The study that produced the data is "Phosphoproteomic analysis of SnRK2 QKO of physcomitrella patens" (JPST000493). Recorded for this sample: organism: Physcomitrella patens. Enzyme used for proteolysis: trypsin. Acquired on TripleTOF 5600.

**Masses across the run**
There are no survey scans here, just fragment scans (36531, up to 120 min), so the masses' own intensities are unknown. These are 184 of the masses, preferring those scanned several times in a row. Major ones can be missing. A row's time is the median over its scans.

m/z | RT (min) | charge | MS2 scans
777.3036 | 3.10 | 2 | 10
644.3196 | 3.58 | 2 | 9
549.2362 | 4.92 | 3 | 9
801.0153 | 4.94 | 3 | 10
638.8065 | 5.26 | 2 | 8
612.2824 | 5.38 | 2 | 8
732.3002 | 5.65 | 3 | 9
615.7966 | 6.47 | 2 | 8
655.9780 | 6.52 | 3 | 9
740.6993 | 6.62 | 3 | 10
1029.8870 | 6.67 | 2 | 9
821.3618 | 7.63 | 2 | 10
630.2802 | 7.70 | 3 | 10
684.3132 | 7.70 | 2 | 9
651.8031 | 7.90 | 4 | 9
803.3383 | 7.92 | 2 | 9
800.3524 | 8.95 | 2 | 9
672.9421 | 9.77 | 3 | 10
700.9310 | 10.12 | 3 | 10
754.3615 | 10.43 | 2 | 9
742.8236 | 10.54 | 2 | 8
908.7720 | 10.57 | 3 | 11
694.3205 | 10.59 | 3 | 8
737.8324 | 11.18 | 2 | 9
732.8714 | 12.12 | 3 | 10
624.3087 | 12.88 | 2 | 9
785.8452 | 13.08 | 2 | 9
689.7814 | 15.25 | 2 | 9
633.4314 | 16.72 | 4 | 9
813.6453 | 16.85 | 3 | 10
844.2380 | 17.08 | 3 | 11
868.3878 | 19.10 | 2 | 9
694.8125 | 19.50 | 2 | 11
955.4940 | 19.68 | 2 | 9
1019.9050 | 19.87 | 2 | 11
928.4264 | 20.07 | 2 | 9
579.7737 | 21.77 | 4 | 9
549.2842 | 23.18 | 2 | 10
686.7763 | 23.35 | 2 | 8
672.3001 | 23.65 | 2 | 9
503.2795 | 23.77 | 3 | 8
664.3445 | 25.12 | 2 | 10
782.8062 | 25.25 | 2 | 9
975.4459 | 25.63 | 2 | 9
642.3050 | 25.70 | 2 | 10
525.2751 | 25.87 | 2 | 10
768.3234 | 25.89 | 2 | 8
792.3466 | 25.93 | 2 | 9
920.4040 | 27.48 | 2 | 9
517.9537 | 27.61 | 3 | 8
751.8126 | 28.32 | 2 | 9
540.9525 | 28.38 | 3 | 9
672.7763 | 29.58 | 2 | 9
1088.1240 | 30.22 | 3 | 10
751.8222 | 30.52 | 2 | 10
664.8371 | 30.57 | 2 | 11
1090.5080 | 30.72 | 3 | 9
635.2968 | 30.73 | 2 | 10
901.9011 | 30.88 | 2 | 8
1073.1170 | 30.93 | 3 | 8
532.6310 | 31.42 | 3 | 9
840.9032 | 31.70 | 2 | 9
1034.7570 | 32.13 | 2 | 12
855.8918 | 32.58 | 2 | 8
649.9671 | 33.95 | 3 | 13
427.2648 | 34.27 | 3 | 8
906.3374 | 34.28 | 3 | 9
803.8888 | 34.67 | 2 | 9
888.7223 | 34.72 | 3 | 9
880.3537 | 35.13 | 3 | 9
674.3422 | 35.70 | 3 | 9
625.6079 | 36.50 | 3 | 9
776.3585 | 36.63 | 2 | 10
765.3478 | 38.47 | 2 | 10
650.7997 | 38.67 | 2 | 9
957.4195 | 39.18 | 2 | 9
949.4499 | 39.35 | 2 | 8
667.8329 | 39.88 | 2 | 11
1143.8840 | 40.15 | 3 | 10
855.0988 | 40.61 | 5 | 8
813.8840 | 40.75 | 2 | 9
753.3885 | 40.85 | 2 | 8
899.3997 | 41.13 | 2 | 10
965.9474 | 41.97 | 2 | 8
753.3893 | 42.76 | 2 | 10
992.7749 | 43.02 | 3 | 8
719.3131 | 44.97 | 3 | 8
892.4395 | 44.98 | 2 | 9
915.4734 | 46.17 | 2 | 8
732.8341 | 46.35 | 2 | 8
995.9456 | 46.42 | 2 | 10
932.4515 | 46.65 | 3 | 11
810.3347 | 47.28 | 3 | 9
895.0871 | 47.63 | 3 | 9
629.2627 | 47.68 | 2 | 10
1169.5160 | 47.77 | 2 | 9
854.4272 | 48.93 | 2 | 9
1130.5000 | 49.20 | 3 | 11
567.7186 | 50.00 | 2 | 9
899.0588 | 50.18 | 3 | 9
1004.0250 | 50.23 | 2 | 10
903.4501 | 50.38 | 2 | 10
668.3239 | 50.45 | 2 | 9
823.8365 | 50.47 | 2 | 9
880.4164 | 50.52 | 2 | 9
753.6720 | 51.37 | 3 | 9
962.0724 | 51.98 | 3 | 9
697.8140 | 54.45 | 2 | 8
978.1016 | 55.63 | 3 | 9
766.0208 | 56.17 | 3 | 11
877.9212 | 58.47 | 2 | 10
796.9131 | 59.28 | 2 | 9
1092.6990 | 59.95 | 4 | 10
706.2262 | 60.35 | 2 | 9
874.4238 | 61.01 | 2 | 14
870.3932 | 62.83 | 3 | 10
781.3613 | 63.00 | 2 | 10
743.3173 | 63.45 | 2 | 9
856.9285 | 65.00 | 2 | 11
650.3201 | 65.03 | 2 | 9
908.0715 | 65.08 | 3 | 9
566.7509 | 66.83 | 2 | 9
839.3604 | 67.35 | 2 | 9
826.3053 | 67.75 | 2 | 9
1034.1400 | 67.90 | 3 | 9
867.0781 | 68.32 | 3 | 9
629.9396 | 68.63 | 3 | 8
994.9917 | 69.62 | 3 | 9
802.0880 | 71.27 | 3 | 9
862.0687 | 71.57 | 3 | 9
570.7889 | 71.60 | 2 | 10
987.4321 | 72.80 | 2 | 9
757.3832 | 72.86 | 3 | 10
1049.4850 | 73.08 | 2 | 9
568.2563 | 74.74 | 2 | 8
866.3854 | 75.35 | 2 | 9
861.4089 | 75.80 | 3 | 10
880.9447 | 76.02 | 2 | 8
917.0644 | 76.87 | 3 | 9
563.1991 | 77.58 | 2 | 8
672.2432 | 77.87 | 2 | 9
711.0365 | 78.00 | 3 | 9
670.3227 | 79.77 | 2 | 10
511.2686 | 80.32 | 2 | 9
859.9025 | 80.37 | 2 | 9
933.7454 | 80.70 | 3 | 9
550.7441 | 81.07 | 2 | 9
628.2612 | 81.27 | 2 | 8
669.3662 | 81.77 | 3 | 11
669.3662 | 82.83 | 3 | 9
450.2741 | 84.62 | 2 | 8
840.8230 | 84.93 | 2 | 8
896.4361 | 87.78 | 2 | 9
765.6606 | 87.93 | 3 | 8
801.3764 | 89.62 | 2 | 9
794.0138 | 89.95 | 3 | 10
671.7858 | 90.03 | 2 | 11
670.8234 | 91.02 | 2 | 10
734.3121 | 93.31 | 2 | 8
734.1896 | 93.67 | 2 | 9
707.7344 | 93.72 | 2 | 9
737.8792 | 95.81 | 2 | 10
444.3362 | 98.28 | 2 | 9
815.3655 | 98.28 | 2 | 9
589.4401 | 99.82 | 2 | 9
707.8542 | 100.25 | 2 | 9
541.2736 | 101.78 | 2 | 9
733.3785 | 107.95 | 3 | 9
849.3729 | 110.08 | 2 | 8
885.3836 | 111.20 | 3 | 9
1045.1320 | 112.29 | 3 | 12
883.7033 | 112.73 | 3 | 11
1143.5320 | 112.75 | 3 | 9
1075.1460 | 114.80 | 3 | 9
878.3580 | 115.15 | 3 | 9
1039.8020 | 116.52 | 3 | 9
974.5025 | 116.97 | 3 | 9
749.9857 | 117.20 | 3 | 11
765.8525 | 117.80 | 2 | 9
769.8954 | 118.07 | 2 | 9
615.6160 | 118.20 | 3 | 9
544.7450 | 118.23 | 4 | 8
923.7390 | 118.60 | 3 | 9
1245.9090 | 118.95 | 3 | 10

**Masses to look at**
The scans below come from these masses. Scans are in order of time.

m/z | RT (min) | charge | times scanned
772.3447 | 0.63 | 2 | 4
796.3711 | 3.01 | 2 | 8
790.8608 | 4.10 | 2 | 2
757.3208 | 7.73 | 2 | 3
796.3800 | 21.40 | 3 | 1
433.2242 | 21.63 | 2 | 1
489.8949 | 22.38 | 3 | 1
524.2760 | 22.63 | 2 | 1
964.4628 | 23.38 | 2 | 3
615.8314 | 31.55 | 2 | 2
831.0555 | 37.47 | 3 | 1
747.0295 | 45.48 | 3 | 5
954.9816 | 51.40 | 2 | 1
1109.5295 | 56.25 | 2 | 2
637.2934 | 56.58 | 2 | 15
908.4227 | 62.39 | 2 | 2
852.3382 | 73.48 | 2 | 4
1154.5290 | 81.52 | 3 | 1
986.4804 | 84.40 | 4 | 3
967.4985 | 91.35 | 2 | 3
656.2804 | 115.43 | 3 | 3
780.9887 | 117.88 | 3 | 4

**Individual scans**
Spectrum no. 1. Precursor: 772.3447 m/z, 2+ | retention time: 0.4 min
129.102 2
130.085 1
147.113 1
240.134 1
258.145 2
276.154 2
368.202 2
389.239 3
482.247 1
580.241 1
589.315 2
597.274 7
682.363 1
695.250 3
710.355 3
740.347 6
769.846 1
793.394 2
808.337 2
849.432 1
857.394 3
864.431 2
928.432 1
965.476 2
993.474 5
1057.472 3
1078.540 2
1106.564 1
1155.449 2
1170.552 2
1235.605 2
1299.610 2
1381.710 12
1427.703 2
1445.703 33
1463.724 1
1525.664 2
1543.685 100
Matched peaks: y1 147.113, y2 276.154, y3 389.239, y5 589.315, y7 849.432, b6 695.250, b7 808.337, b10 1155.449, y1-H2O 129.102, y1-NH3 130.085, y2-H2O 258.145, b4-H3PO4 368.202, b5-H3PO4 482.247, b6-H3PO4 597.274, b7-H3PO4 710.355, b8-H3PO4 857.394, b9-H3PO4 928.432, b10-H3PO4 1057.472, b11-H3PO4 1170.552, b12-H3PO4 1299.610, p-CH4SO^2+ 740.347, p 1543.685
Leading candidate: RAAS[Phospho]NDLM[Oxidation]AELEK (99%)

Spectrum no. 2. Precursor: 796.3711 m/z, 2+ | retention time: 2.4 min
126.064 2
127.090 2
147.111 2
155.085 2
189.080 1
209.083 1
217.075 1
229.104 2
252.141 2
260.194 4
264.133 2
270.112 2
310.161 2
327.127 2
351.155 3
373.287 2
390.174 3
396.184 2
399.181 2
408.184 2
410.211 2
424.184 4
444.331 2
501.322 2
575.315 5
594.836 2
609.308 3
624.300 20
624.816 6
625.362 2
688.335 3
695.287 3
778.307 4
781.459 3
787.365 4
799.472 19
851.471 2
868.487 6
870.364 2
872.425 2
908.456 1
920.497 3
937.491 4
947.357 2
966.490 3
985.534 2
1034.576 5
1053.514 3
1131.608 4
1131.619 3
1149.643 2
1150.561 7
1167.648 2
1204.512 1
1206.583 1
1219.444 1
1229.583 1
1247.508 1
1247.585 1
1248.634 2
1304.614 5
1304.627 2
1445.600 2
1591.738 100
Matched peaks: y1 147.111, y2 260.194, y3 373.287, y9 799.472, y11 1053.514, y12 1150.561, y13 1247.585, y13^2+ 624.300, y14 1304.627, y15^2+ 688.335, b10 947.357, b14 1219.444, y9-H2O 781.459, y10-H3PO4 868.487, y13-H3PO4 1149.643, y13-H2O 1229.583, y13-H3PO4^2+ 575.315, b3-H2O 270.112, b4-H2O 327.127, b5-H2O 424.184, b8-H3PO4 695.287, p-H2O^2+ 787.365, p 1591.738
Leading candidate: ESAGPPSS[Phospho]PGGSGALLK (95%)

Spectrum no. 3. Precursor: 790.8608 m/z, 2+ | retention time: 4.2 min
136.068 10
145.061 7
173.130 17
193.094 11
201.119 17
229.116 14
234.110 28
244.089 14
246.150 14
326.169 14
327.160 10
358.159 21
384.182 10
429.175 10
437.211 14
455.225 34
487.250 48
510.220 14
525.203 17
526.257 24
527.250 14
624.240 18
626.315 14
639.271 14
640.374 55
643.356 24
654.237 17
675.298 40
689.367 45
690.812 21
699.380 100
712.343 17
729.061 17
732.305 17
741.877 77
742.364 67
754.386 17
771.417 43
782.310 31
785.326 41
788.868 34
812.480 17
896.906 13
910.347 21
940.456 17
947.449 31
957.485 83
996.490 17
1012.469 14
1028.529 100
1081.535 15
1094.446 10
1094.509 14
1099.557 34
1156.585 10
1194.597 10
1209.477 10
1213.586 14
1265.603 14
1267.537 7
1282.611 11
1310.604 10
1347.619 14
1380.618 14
Matched peaks: y2 234.110, y5 487.250, y6 643.356, y7 771.417, y8 957.485, y9 1028.529, y10 1099.557, y11 1156.585, y12 1213.586, y13 1380.618, y13^2+ 690.812, b7 624.240, b13 1347.619, y6-NH3 626.315, y7-NH3 754.386, y8-NH3 940.456, y10-H2O 1081.535, y13-H3PO4 1282.611, b4-H3PO4 327.160, b5-H3PO4 384.182, b6-H3PO4 455.225, b7-H3PO4 526.257, b8-H3PO4 712.343, b10-H3PO4 996.490, a2 173.130, p-H3PO4^2+ 741.877
Leading candidate: TVS[Phospho]GGAAWQRPGVTN (98%)

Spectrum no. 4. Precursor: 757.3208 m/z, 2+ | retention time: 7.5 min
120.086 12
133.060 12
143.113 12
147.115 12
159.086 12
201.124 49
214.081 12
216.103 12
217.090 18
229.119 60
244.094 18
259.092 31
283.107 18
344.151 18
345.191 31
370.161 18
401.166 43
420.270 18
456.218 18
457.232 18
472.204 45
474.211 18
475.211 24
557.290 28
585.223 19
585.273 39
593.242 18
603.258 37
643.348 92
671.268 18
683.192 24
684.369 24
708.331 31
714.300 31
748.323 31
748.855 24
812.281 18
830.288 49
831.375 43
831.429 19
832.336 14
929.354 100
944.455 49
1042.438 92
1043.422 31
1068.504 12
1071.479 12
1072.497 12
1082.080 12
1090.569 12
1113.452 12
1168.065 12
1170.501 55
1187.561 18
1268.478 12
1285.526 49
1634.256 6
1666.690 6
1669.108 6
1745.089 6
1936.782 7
Matched peaks: y1 147.115, y6 830.288, y7 929.354, y8 1042.438, y9 1113.452, y10 1170.501, y11 1285.526, b2 229.119, b3 344.151, b4 401.166, b5 472.204, b7 684.369, b10 1071.479, y4-H3PO4 474.211, y5-H3PO4 603.258, y6-H2O 812.281, y7-H3PO4 831.375, y8-H3PO4 944.455, y10-H3PO4 1072.497, y11-H3PO4 1187.561, y11-NH3 1268.478, a2 201.124, p-H3PO4^2+ 708.331, p-H2O^2+ 748.323, internal DGA 244.094, internal EE 259.092
Leading candidate: DIDGAIVEEES[Phospho]EK (99%)

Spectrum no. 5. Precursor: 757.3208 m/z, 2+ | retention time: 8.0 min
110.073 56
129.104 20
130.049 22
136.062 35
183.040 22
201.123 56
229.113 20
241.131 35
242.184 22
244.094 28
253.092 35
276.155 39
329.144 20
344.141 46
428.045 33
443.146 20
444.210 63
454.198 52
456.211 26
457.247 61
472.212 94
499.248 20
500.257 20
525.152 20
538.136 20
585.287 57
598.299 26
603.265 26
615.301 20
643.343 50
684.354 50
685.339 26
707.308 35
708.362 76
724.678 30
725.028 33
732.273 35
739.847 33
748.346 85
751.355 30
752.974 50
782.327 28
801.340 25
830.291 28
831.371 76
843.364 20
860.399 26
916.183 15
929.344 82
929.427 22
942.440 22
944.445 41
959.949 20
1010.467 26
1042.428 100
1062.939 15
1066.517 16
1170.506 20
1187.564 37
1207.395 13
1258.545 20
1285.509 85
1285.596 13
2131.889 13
The same precursor as scan 4 and at about the same time. Shared peaks include that scan's b3, b5, b7, y6, y7, y8, y10 and y11.
Matched peaks: y2 276.155, y3 443.146, y6 830.291, y7 929.344, y8 1042.428, y10 1170.506, y11 1285.509, b3 344.141, b5 472.212, b6 585.287, b7 684.354, b9 942.440, y5-H3PO4 603.265, y7-H3PO4 831.371, y8-H3PO4 944.445, y11-H3PO4 1187.564, b5-H2O 454.198, a2 201.123, a5 444.210, internal DGA 244.094
Leading candidate: DIDGAIVEEES[Phospho]EK (99%)

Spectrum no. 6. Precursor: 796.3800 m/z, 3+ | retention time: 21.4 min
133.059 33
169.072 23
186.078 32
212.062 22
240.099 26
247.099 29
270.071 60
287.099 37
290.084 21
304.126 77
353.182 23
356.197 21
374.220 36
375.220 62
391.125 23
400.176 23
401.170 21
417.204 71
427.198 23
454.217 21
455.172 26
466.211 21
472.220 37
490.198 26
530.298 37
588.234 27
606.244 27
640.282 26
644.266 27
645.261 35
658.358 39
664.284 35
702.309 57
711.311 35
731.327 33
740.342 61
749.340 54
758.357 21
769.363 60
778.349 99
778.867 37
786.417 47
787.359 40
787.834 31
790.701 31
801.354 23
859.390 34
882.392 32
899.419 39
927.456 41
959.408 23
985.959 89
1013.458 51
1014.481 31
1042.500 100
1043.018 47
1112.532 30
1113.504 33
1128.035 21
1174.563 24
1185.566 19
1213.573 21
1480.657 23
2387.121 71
Matched peaks: y1 133.059, y3 304.126, y4 417.204, y5 530.298, y6 658.358, y7 786.417, y10 1174.563, b4 401.170, b5 472.220, b9 899.419, b10 1013.458, b11 1112.532, b12 1213.573, y3-NH3 287.099, y4-NH3 400.176, b9-NH3 882.392, p-NH3^3+ 790.701, p 2387.121, internal TC[Carbamidomethyl]E 391.125, internal VTC[Carbamidomethyl]E 490.198
Leading candidate: GQNTAGQEINVTC[Carbamidomethyl]EVQQLLGNN (99%)

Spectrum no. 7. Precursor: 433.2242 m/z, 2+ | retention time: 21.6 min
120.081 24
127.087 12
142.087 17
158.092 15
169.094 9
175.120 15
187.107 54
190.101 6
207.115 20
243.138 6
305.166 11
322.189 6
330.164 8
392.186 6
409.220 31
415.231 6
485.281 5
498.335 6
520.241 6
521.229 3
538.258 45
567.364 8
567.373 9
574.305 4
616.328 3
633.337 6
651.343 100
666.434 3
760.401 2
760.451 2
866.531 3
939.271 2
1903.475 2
Matched peaks: y1 175.120, y2 322.189, y3 409.220, y4 538.258, y5 651.343, y1-NH3 158.092, y2-NH3 305.166, y3-NH3 392.186, y4-NH3 521.229, y5-H2O 633.337, a2 187.107, internal LES 330.164, imm. F 120.081
Leading candidate: DVLESFR (90%)

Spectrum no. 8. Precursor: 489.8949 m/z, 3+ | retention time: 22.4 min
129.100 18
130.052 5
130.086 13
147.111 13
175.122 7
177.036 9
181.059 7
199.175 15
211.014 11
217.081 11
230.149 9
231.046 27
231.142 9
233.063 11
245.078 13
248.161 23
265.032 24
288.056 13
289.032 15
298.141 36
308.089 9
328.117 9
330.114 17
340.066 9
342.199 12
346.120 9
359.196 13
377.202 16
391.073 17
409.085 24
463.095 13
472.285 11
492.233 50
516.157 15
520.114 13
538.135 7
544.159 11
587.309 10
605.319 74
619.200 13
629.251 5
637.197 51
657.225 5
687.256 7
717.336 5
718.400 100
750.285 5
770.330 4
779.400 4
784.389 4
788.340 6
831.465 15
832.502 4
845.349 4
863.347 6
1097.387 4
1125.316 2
Matched peaks: y1 147.111, y2 248.161, y3 377.202, y4 492.233, y5 605.319, y6 718.400, b2 538.135, b3 637.197, b4 750.285, b5 863.347, y1-NH3 130.086, y2-H2O 230.149, y3-H2O 359.196, y5-H2O 587.309, b2-H2O 520.114, b5-H2O 845.349, internal DE-CO 217.081, internal DE 245.078
Leading candidate: EC[Glutathione]VILIDETK (90%)

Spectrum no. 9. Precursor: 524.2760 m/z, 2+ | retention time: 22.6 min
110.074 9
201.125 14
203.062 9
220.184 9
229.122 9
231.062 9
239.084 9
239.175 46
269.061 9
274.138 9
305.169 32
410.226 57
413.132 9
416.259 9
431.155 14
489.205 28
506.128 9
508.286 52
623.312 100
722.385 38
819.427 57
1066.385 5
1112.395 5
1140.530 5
Matched peaks: y4 508.286, y5 623.312, y6 722.385, y7 819.427, y7^2+ 410.226, b2 229.122, a2 201.125
Leading candidate: EVPVDSVFR (99%)

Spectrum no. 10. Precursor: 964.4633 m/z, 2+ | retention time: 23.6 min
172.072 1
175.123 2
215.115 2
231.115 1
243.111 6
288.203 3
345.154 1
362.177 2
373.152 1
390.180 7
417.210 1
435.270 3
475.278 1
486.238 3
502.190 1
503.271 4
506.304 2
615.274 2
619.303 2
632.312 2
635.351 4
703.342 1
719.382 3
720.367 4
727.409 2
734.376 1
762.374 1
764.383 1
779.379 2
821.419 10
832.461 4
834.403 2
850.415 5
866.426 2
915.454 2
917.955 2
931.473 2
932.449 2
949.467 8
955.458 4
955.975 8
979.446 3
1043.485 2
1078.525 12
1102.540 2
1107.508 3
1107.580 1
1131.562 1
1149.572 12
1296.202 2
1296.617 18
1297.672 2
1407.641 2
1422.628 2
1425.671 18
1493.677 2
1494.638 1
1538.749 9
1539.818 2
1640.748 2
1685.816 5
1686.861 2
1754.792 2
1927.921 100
Matched peaks: y2 288.203, y3 435.270, y4 506.304, y5 635.351, y6 764.383, y7 821.419, y8 949.467, y9 1078.525, y10 1149.572, y11 1296.617, y12 1425.671, y13 1538.749, y14 1685.816, b2 172.072, b3 243.111, b4 390.180, b5 503.271, b6 632.312, b7 779.379, b8 850.415, b9 979.446, b10 1107.508, b13 1422.628, b14 1493.677, b15 1640.748, y8-H2O 931.473, y8-NH3 932.449, y10-H2O 1131.562, y12-H2O 1407.641, y14-H2O^2+ 834.403, b4-NH3 373.152, b5-NH3 486.238, b6-NH3 615.274, a3 215.115, p-H2O^2+ 955.458, p 1927.921
Leading candidate: NGAFIEFAEQGEEAFLR (99%)

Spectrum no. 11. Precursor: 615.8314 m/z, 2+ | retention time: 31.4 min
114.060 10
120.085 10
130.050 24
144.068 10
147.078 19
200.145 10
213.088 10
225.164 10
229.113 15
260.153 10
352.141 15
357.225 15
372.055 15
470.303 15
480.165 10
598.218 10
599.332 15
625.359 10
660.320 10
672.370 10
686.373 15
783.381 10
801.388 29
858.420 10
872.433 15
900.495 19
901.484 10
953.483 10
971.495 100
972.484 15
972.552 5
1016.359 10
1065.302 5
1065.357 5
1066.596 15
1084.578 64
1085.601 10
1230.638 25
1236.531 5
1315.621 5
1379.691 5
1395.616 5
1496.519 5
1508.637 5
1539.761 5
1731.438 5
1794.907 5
Matched peaks: y1 147.078, y2 260.153, b4 470.303, b5 599.332, b6 686.373, b7 801.388, b9 971.495, b10 1084.578, y1-NH3 130.050, b7-H2O 783.381, b9-H2O 953.483, p 1230.638
Leading candidate: KIDLESDVALQ (98%)

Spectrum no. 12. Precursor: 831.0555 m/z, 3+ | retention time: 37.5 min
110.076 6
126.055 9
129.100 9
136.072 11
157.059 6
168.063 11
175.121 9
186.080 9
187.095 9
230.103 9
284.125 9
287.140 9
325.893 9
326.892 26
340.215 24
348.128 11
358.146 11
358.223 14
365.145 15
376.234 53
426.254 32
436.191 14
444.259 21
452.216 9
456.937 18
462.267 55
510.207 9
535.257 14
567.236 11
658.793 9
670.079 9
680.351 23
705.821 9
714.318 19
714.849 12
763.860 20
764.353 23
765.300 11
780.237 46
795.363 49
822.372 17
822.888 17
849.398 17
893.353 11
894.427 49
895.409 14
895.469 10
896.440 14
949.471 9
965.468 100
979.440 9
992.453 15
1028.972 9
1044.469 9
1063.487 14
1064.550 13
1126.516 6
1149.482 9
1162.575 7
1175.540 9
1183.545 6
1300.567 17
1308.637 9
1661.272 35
Matched peaks: y1 175.121, y3 452.216, y4^2+ 284.125, y6 795.363, y7 894.427, y8 965.468, y9 1064.550, b3 365.145, b4 436.191, b5 535.257, b13^2+ 714.318, b14^2+ 763.860
Leading candidate: NSYAVPHSEQADQVAVDIDYNR (90%)

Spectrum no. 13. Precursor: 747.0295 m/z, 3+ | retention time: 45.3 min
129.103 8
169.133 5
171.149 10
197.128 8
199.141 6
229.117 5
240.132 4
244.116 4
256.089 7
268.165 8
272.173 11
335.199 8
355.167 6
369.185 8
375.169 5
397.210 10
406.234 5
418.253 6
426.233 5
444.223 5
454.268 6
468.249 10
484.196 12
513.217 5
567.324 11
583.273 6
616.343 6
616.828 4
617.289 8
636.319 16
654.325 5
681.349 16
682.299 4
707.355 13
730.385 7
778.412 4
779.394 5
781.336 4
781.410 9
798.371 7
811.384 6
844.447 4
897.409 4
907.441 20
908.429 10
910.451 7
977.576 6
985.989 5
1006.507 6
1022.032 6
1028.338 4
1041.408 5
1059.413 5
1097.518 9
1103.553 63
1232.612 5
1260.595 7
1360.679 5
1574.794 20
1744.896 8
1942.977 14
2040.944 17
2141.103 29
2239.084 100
Matched peaks: y3 335.199, y4 406.234, y6 636.319, y7 707.355, y9 907.441, y10 1006.507, y11 1103.553, y13 1360.679, y14^2+ 730.385, y15 1574.794, y16^2+ 844.447, y17 1744.896, y19 2040.944, b2 199.141, b11^2+ 617.289, y1-H2O 129.103, y15-NH3^2+ 779.394, y19-H3PO4 1942.977, b3-H3PO4 268.165, b4-H3PO4 397.210, b6-H3PO4 567.324, b8-H3PO4 781.410, b9-H3PO4 910.451, b17-H2O^2+ 908.429, a2 171.149, p 2239.084, internal PV-CO 169.133, internal PV 197.128, internal ID 229.117, internal VEKP 454.268
Leading candidate: VVS[Phospho]EGIDVEKPVEAATEASTK (99%)

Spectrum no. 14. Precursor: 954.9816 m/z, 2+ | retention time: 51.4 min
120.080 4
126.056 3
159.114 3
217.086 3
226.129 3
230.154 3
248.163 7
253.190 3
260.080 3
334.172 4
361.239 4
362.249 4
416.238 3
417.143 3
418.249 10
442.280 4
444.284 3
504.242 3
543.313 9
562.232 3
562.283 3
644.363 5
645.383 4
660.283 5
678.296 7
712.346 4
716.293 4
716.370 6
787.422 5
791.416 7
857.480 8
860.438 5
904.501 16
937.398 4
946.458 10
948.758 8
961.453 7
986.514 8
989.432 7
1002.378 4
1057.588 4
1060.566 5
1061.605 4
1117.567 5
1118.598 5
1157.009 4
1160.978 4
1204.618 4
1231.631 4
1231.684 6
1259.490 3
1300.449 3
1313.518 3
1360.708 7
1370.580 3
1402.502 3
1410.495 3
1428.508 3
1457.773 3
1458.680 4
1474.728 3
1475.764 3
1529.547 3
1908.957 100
Matched peaks: y2 248.163, y3 361.239, y7 791.416, y8 904.501, y10 1060.566, y12 1231.631, y13 1360.708, y14 1474.728, b3 334.172, b6 678.296, y2-H2O 230.154, y9-NH3 986.514, b6-H2O 660.283, a2 159.114, p-NH3^2+ 946.458, imm. F 120.080
Leading candidate: SVFTNENGGVIDDTVITK (90%)

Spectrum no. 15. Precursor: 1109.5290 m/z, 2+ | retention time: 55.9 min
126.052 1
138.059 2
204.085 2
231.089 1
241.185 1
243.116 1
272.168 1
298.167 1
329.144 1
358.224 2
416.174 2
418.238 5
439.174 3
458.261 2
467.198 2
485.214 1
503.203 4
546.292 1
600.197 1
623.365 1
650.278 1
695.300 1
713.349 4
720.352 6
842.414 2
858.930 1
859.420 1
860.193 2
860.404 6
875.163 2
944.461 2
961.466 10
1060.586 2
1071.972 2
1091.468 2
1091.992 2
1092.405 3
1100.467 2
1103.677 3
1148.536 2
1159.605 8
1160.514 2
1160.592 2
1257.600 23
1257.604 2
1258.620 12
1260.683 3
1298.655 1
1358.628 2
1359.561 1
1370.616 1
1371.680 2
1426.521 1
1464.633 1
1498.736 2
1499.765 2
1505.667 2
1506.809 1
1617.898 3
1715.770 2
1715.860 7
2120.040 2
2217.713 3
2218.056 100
Matched peaks: y2 272.168, y3 439.174, y6 720.352, y11 1257.600, y12 1358.628, y15 1715.860, b5 416.174, b6 503.203, b8 713.349, b9 860.404, b10 961.466, b15 1498.736, y11-H3PO4 1159.605, y12-H3PO4 1260.683, y15-H3PO4 1617.898, b9-H2O 842.414, p 2218.056, internal GEAA 329.144
Leading candidate: SGEAASPIFTPPQSQPLAS[Phospho]PR (90%)

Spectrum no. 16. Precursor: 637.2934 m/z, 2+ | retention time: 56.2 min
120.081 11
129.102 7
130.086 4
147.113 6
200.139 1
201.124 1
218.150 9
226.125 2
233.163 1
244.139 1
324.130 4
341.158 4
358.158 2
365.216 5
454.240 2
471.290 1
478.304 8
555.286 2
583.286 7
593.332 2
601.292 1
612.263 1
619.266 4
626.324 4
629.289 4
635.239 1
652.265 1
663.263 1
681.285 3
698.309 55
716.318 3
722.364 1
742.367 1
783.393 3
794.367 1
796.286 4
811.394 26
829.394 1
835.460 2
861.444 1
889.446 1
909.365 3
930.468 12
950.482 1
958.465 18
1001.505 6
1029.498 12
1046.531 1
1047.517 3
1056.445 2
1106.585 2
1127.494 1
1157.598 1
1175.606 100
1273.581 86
Matched peaks: y1 147.113, y2 218.150, y3 365.216, y4 478.304, y5 593.332, y6 722.364, y7 835.460, y8 950.482, y9 1106.585, b6 796.286, b7 909.365, b8 1056.445, b9 1127.494, y1-H2O 129.102, y1-NH3 130.086, y2-H2O 200.139, y2-NH3 201.124, b3-H3PO4 341.158, b4-H3PO4 454.240, b5-H3PO4 583.286, b6-H3PO4 698.309, b7-H3PO4 811.394, b8-H3PO4 958.465, b9-H3PO4 1029.498, p 1273.581, internal DLE 358.158, imm. F 120.081
Leading candidate: S[Phospho]RDLEDLFAK (99%)

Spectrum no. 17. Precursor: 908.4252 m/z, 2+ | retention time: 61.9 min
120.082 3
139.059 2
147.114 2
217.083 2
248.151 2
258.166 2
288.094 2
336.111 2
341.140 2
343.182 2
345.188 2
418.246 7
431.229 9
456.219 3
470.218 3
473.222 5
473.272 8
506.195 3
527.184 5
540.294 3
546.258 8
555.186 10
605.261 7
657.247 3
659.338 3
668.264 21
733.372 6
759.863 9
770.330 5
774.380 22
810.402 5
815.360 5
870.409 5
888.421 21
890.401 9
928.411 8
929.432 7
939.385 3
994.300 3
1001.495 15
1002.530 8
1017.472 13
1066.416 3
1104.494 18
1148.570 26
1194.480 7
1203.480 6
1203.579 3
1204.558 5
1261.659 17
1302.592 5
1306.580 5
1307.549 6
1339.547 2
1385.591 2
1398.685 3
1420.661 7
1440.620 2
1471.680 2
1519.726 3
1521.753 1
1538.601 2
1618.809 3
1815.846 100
Matched peaks: y5 431.229, y6 546.258, y7 659.338, y8 774.380, y9 888.421, y10 1001.495, y11 1148.570, y12 1261.659, b5 555.186, b6 668.264, b8 928.411, b12 1385.591, y9-H2O 870.409, imm. F 120.082
Leading candidate: GKM[Oxidation]C[Trioxidation]ALFINDLDAGAGR (80%)

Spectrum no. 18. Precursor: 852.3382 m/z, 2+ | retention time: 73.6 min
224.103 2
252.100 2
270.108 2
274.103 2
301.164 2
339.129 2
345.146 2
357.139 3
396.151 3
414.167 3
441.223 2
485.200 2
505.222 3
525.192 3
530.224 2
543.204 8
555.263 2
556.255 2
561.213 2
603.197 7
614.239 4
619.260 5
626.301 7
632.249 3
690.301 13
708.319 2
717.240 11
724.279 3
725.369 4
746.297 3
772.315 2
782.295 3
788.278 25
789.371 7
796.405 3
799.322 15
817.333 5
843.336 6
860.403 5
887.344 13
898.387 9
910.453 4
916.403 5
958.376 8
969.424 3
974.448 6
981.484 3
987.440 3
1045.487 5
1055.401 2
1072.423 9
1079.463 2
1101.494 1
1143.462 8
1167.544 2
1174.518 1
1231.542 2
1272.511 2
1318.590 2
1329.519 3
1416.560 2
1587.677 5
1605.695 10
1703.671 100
Matched peaks: y5 603.197, y6 717.240, y7 788.278, y8 887.344, y9 958.376, y10 1072.423, y11 1143.462, y12 1272.511, y13 1329.519, y14 1416.560, b6 561.213, b7 632.249, b8 746.297, b9 817.333, b10 916.403, b11 987.440, y3-H3PO4 301.164, y5-H3PO4 505.222, y6-H3PO4 619.260, y7-H3PO4 690.301, y7-CH4SO 724.279, y8-H3PO4 789.371, y9-H3PO4 860.403, y10-H3PO4 974.448, y10-NH3 1055.401, y11-H3PO4 1045.487, y11-CH4SO 1079.463, y12-H3PO4 1174.518, y13-H3PO4 1231.542, y14-H3PO4 1318.590, b3-H2O 270.108, b4-H2O 357.139, b5-H2O 414.167, b6-H2O 543.204, b7-H2O 614.239, b9-H2O 799.322, b10-H2O 898.387, b11-H2O 969.424, p-H2O^2+ 843.336, p 1703.671, internal SGE 274.103
Leading candidate: ESASGEANAVANGM[Oxidation]GS[Phospho]R (99%)

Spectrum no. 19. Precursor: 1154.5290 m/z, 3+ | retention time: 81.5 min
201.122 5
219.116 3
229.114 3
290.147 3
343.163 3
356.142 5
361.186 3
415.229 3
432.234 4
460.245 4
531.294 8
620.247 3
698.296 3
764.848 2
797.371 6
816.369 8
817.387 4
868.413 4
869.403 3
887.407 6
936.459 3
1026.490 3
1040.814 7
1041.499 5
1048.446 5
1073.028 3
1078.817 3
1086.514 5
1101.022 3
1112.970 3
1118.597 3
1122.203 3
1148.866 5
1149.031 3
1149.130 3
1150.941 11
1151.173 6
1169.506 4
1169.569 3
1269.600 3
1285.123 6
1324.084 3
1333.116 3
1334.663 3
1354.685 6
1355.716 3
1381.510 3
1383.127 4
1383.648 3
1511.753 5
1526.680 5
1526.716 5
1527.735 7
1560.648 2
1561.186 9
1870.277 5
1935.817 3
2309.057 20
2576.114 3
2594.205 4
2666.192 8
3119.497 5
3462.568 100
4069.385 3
Matched peaks: y2 290.147, y7 816.369, y8 887.407, y10 1086.514, y16 1526.716, y26 2594.205, y27^2+ 1333.116, b2 229.114, b3 343.163, b6 698.296, b7 797.371, b8 868.413, b10 1026.490, y8-H2O 869.403, y24-H3PO4^2+ 1169.569, y26-H2O 2576.114, y27-H2O^2+ 1324.084, a2 201.122, p-NH3^3+ 1148.866
Leading candidate: DINPEEVAGTVLEGSS[Phospho]EKPGSGAAAQAPVSQDDR (40%); DINPEEVAGTVLEGS[Phospho]SEKPGSGAAAQAPVSQDDR (35%); DINPEEVAGTVLEGSSEKPGSGAAAQAPVS[Phospho]QDDR (5%)

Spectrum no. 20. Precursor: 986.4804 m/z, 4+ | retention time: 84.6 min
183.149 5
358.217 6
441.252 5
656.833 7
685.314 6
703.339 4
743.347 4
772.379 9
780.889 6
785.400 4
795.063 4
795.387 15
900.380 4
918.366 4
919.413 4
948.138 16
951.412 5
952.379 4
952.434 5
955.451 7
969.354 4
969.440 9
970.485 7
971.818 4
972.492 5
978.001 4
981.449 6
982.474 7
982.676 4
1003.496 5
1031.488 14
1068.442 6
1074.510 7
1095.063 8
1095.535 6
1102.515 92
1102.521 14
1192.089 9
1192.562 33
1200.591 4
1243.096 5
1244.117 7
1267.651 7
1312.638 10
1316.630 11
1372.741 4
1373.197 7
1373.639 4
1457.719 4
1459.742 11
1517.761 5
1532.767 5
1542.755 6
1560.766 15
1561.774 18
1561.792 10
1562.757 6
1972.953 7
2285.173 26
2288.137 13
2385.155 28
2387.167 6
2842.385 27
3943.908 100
Matched peaks: y10 1068.442, y23^2+ 1192.089, y23^3+ 795.063, b9 1031.488, b10 1102.515, b12 1312.638, b12^2+ 656.833, b13 1459.742, b14 1560.766, b14^2+ 780.889, y7-H3PO4 743.347, y10-H3PO4 970.485, y23-H3PO4 2285.173, b8-H2O 900.380, b14-H2O 1542.755, b14-NH3^2+ 772.379, b28-H2O^2+ 1457.719, b14 isotope 1561.774
Leading candidate: FPGRDEESLAPIFTPPQSVTRPSPPGNGGIAGSFHS[Phospho]R (35%); FPGRDEESLAPIFTPPQSVTRPSPPGNGGIAGS[Phospho]FHSR (25%)

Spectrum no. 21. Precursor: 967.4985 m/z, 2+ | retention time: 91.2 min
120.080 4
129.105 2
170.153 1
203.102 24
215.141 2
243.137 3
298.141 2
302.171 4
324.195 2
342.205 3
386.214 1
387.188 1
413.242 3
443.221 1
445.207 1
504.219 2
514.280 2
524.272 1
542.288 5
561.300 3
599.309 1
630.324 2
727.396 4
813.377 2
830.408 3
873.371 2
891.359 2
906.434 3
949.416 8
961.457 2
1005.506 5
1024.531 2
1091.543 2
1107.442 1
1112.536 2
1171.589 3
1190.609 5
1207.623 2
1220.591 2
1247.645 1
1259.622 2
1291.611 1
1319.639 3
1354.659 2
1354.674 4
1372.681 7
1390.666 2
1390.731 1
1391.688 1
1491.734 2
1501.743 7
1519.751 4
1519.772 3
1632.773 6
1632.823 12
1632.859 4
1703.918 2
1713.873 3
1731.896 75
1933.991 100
Matched peaks: y2 203.102, y3 302.171, y12 1207.623, b2 243.137, b3 342.205, b4 413.242, b5 542.288, b6 599.309, b7 727.396, b10 1024.531, b11 1171.589, b14 1372.681, b15 1519.751, b16 1632.823, b17 1731.896, b3-H2O 324.195, b5-H2O 524.272, b14-H2O 1354.659, b15-H2O 1501.743, b17-H2O 1713.873, a2 215.141, a17 1703.918, p 1933.991, internal PEA 298.141, internal PEAF 445.207, imm. F 120.080
Leading candidate: ELVAEGKPEAFGGSFLVPS (99%)

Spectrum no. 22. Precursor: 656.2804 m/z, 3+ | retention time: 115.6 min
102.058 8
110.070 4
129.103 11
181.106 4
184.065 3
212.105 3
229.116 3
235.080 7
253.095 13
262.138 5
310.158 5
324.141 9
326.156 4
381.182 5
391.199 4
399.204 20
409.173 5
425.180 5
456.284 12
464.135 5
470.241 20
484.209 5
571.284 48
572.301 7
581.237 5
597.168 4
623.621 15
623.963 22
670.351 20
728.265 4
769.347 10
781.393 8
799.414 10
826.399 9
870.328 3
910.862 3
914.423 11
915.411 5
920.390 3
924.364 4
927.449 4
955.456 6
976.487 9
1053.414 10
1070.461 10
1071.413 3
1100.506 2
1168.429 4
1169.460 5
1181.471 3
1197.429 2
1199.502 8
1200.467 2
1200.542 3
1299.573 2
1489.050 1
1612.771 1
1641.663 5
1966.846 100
Matched peaks: y2 262.138, y3 399.204, y4 470.241, y5 571.284, y6 670.351, y8 914.423, y10 1100.506, y15^2+ 870.328, b4 456.284, b8 924.364, b9 1053.414, b10 1168.429, b16^2+ 910.862, y1-H2O 129.103, y3-H2O 381.182, y7-H2O 781.393, y7-H2O^2+ 391.199, y15-H3PO4 1641.663, b7-H2O^2+ 425.180, b8-H3PO4 826.399, b9-H3PO4 955.456, b10-H3PO4 1070.461, b11-H3PO4 1199.502, p-H3PO4^3+ 623.621, internal DL 229.116, internal HD 253.095, imm. H 110.070
Leading candidate: KVDLES[Phospho]DGEDEVTAHDK (99%)

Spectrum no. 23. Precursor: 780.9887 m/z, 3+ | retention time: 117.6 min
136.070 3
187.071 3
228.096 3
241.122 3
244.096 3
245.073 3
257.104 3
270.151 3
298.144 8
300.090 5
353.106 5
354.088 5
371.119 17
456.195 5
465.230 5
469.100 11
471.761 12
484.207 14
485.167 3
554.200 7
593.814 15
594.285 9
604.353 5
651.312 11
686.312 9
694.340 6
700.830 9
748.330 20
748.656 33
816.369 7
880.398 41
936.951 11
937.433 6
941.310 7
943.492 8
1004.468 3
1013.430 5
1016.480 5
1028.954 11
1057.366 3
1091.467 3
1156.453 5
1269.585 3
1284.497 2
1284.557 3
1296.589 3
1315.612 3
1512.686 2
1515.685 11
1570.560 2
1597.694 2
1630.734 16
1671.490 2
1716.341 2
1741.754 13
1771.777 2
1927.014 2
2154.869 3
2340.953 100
Matched peaks: y7^2+ 471.761, y10^2+ 651.312, y11^2+ 700.830, y12 1515.685, y13 1630.734, y14^2+ 880.398, y17 2154.869, b2 187.071, b4 469.100, y10-NH3 1284.557, y14-H2O 1741.754, y17-H3PO4^2+ 1028.954, b4-H3PO4 371.119, b5-H3PO4 484.207, p-H3PO4^3+ 748.330, p 2340.953
Leading candidate: ADS[Phospho]DLEDDVDEDEQERRPK (90%)

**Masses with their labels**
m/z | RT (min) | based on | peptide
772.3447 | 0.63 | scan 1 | RAAS[Phospho]NDLM[Oxidation]AELEK
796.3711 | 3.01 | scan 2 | ESAGPPSS[Phospho]PGGSGALLK
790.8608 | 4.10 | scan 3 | TVS[Phospho]GGAAWQRPGVTN
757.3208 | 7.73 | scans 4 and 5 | DIDGAIVEEES[Phospho]EK
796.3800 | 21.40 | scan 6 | GQNTAGQEINVTC[Carbamidomethyl]EVQQLLGNN
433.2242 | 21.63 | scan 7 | DVLESFR
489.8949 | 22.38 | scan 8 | EC[Glutathione]VILIDETK
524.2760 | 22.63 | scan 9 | EVPVDSVFR
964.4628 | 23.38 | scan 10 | NGAFIEFAEQGEEAFLR
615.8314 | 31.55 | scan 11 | KIDLESDVALQ
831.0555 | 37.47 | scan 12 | NSYAVPHSEQADQVAVDIDYNR
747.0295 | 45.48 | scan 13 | VVS[Phospho]EGIDVEKPVEAATEASTK
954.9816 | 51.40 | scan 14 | SVFTNENGGVIDDTVITK
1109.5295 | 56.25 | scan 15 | SGEAASPIFTPPQSQPLAS[Phospho]PR
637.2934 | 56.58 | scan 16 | S[Phospho]RDLEDLFAK
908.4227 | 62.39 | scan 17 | GKM[Oxidation]C[Trioxidation]ALFINDLDAGAGR (uncertain)
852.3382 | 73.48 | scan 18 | ESASGEANAVANGM[Oxidation]GS[Phospho]R
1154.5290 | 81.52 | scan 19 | DINPEEVAGTVLEGSS[Phospho]EKPGSGAAAQAPVSQDDR (site uncertain)
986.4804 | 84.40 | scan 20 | FPGRDEESLAPIFTPPQSVTRPSPPGNGGIAGSFHS[Phospho]R (only a guess)
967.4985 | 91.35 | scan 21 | ELVAEGKPEAFGGSFLVPS
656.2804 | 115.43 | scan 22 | KVDLES[Phospho]DGEDEVTAHDK
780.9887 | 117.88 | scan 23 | ADS[Phospho]DLEDDVDEDEQERRPK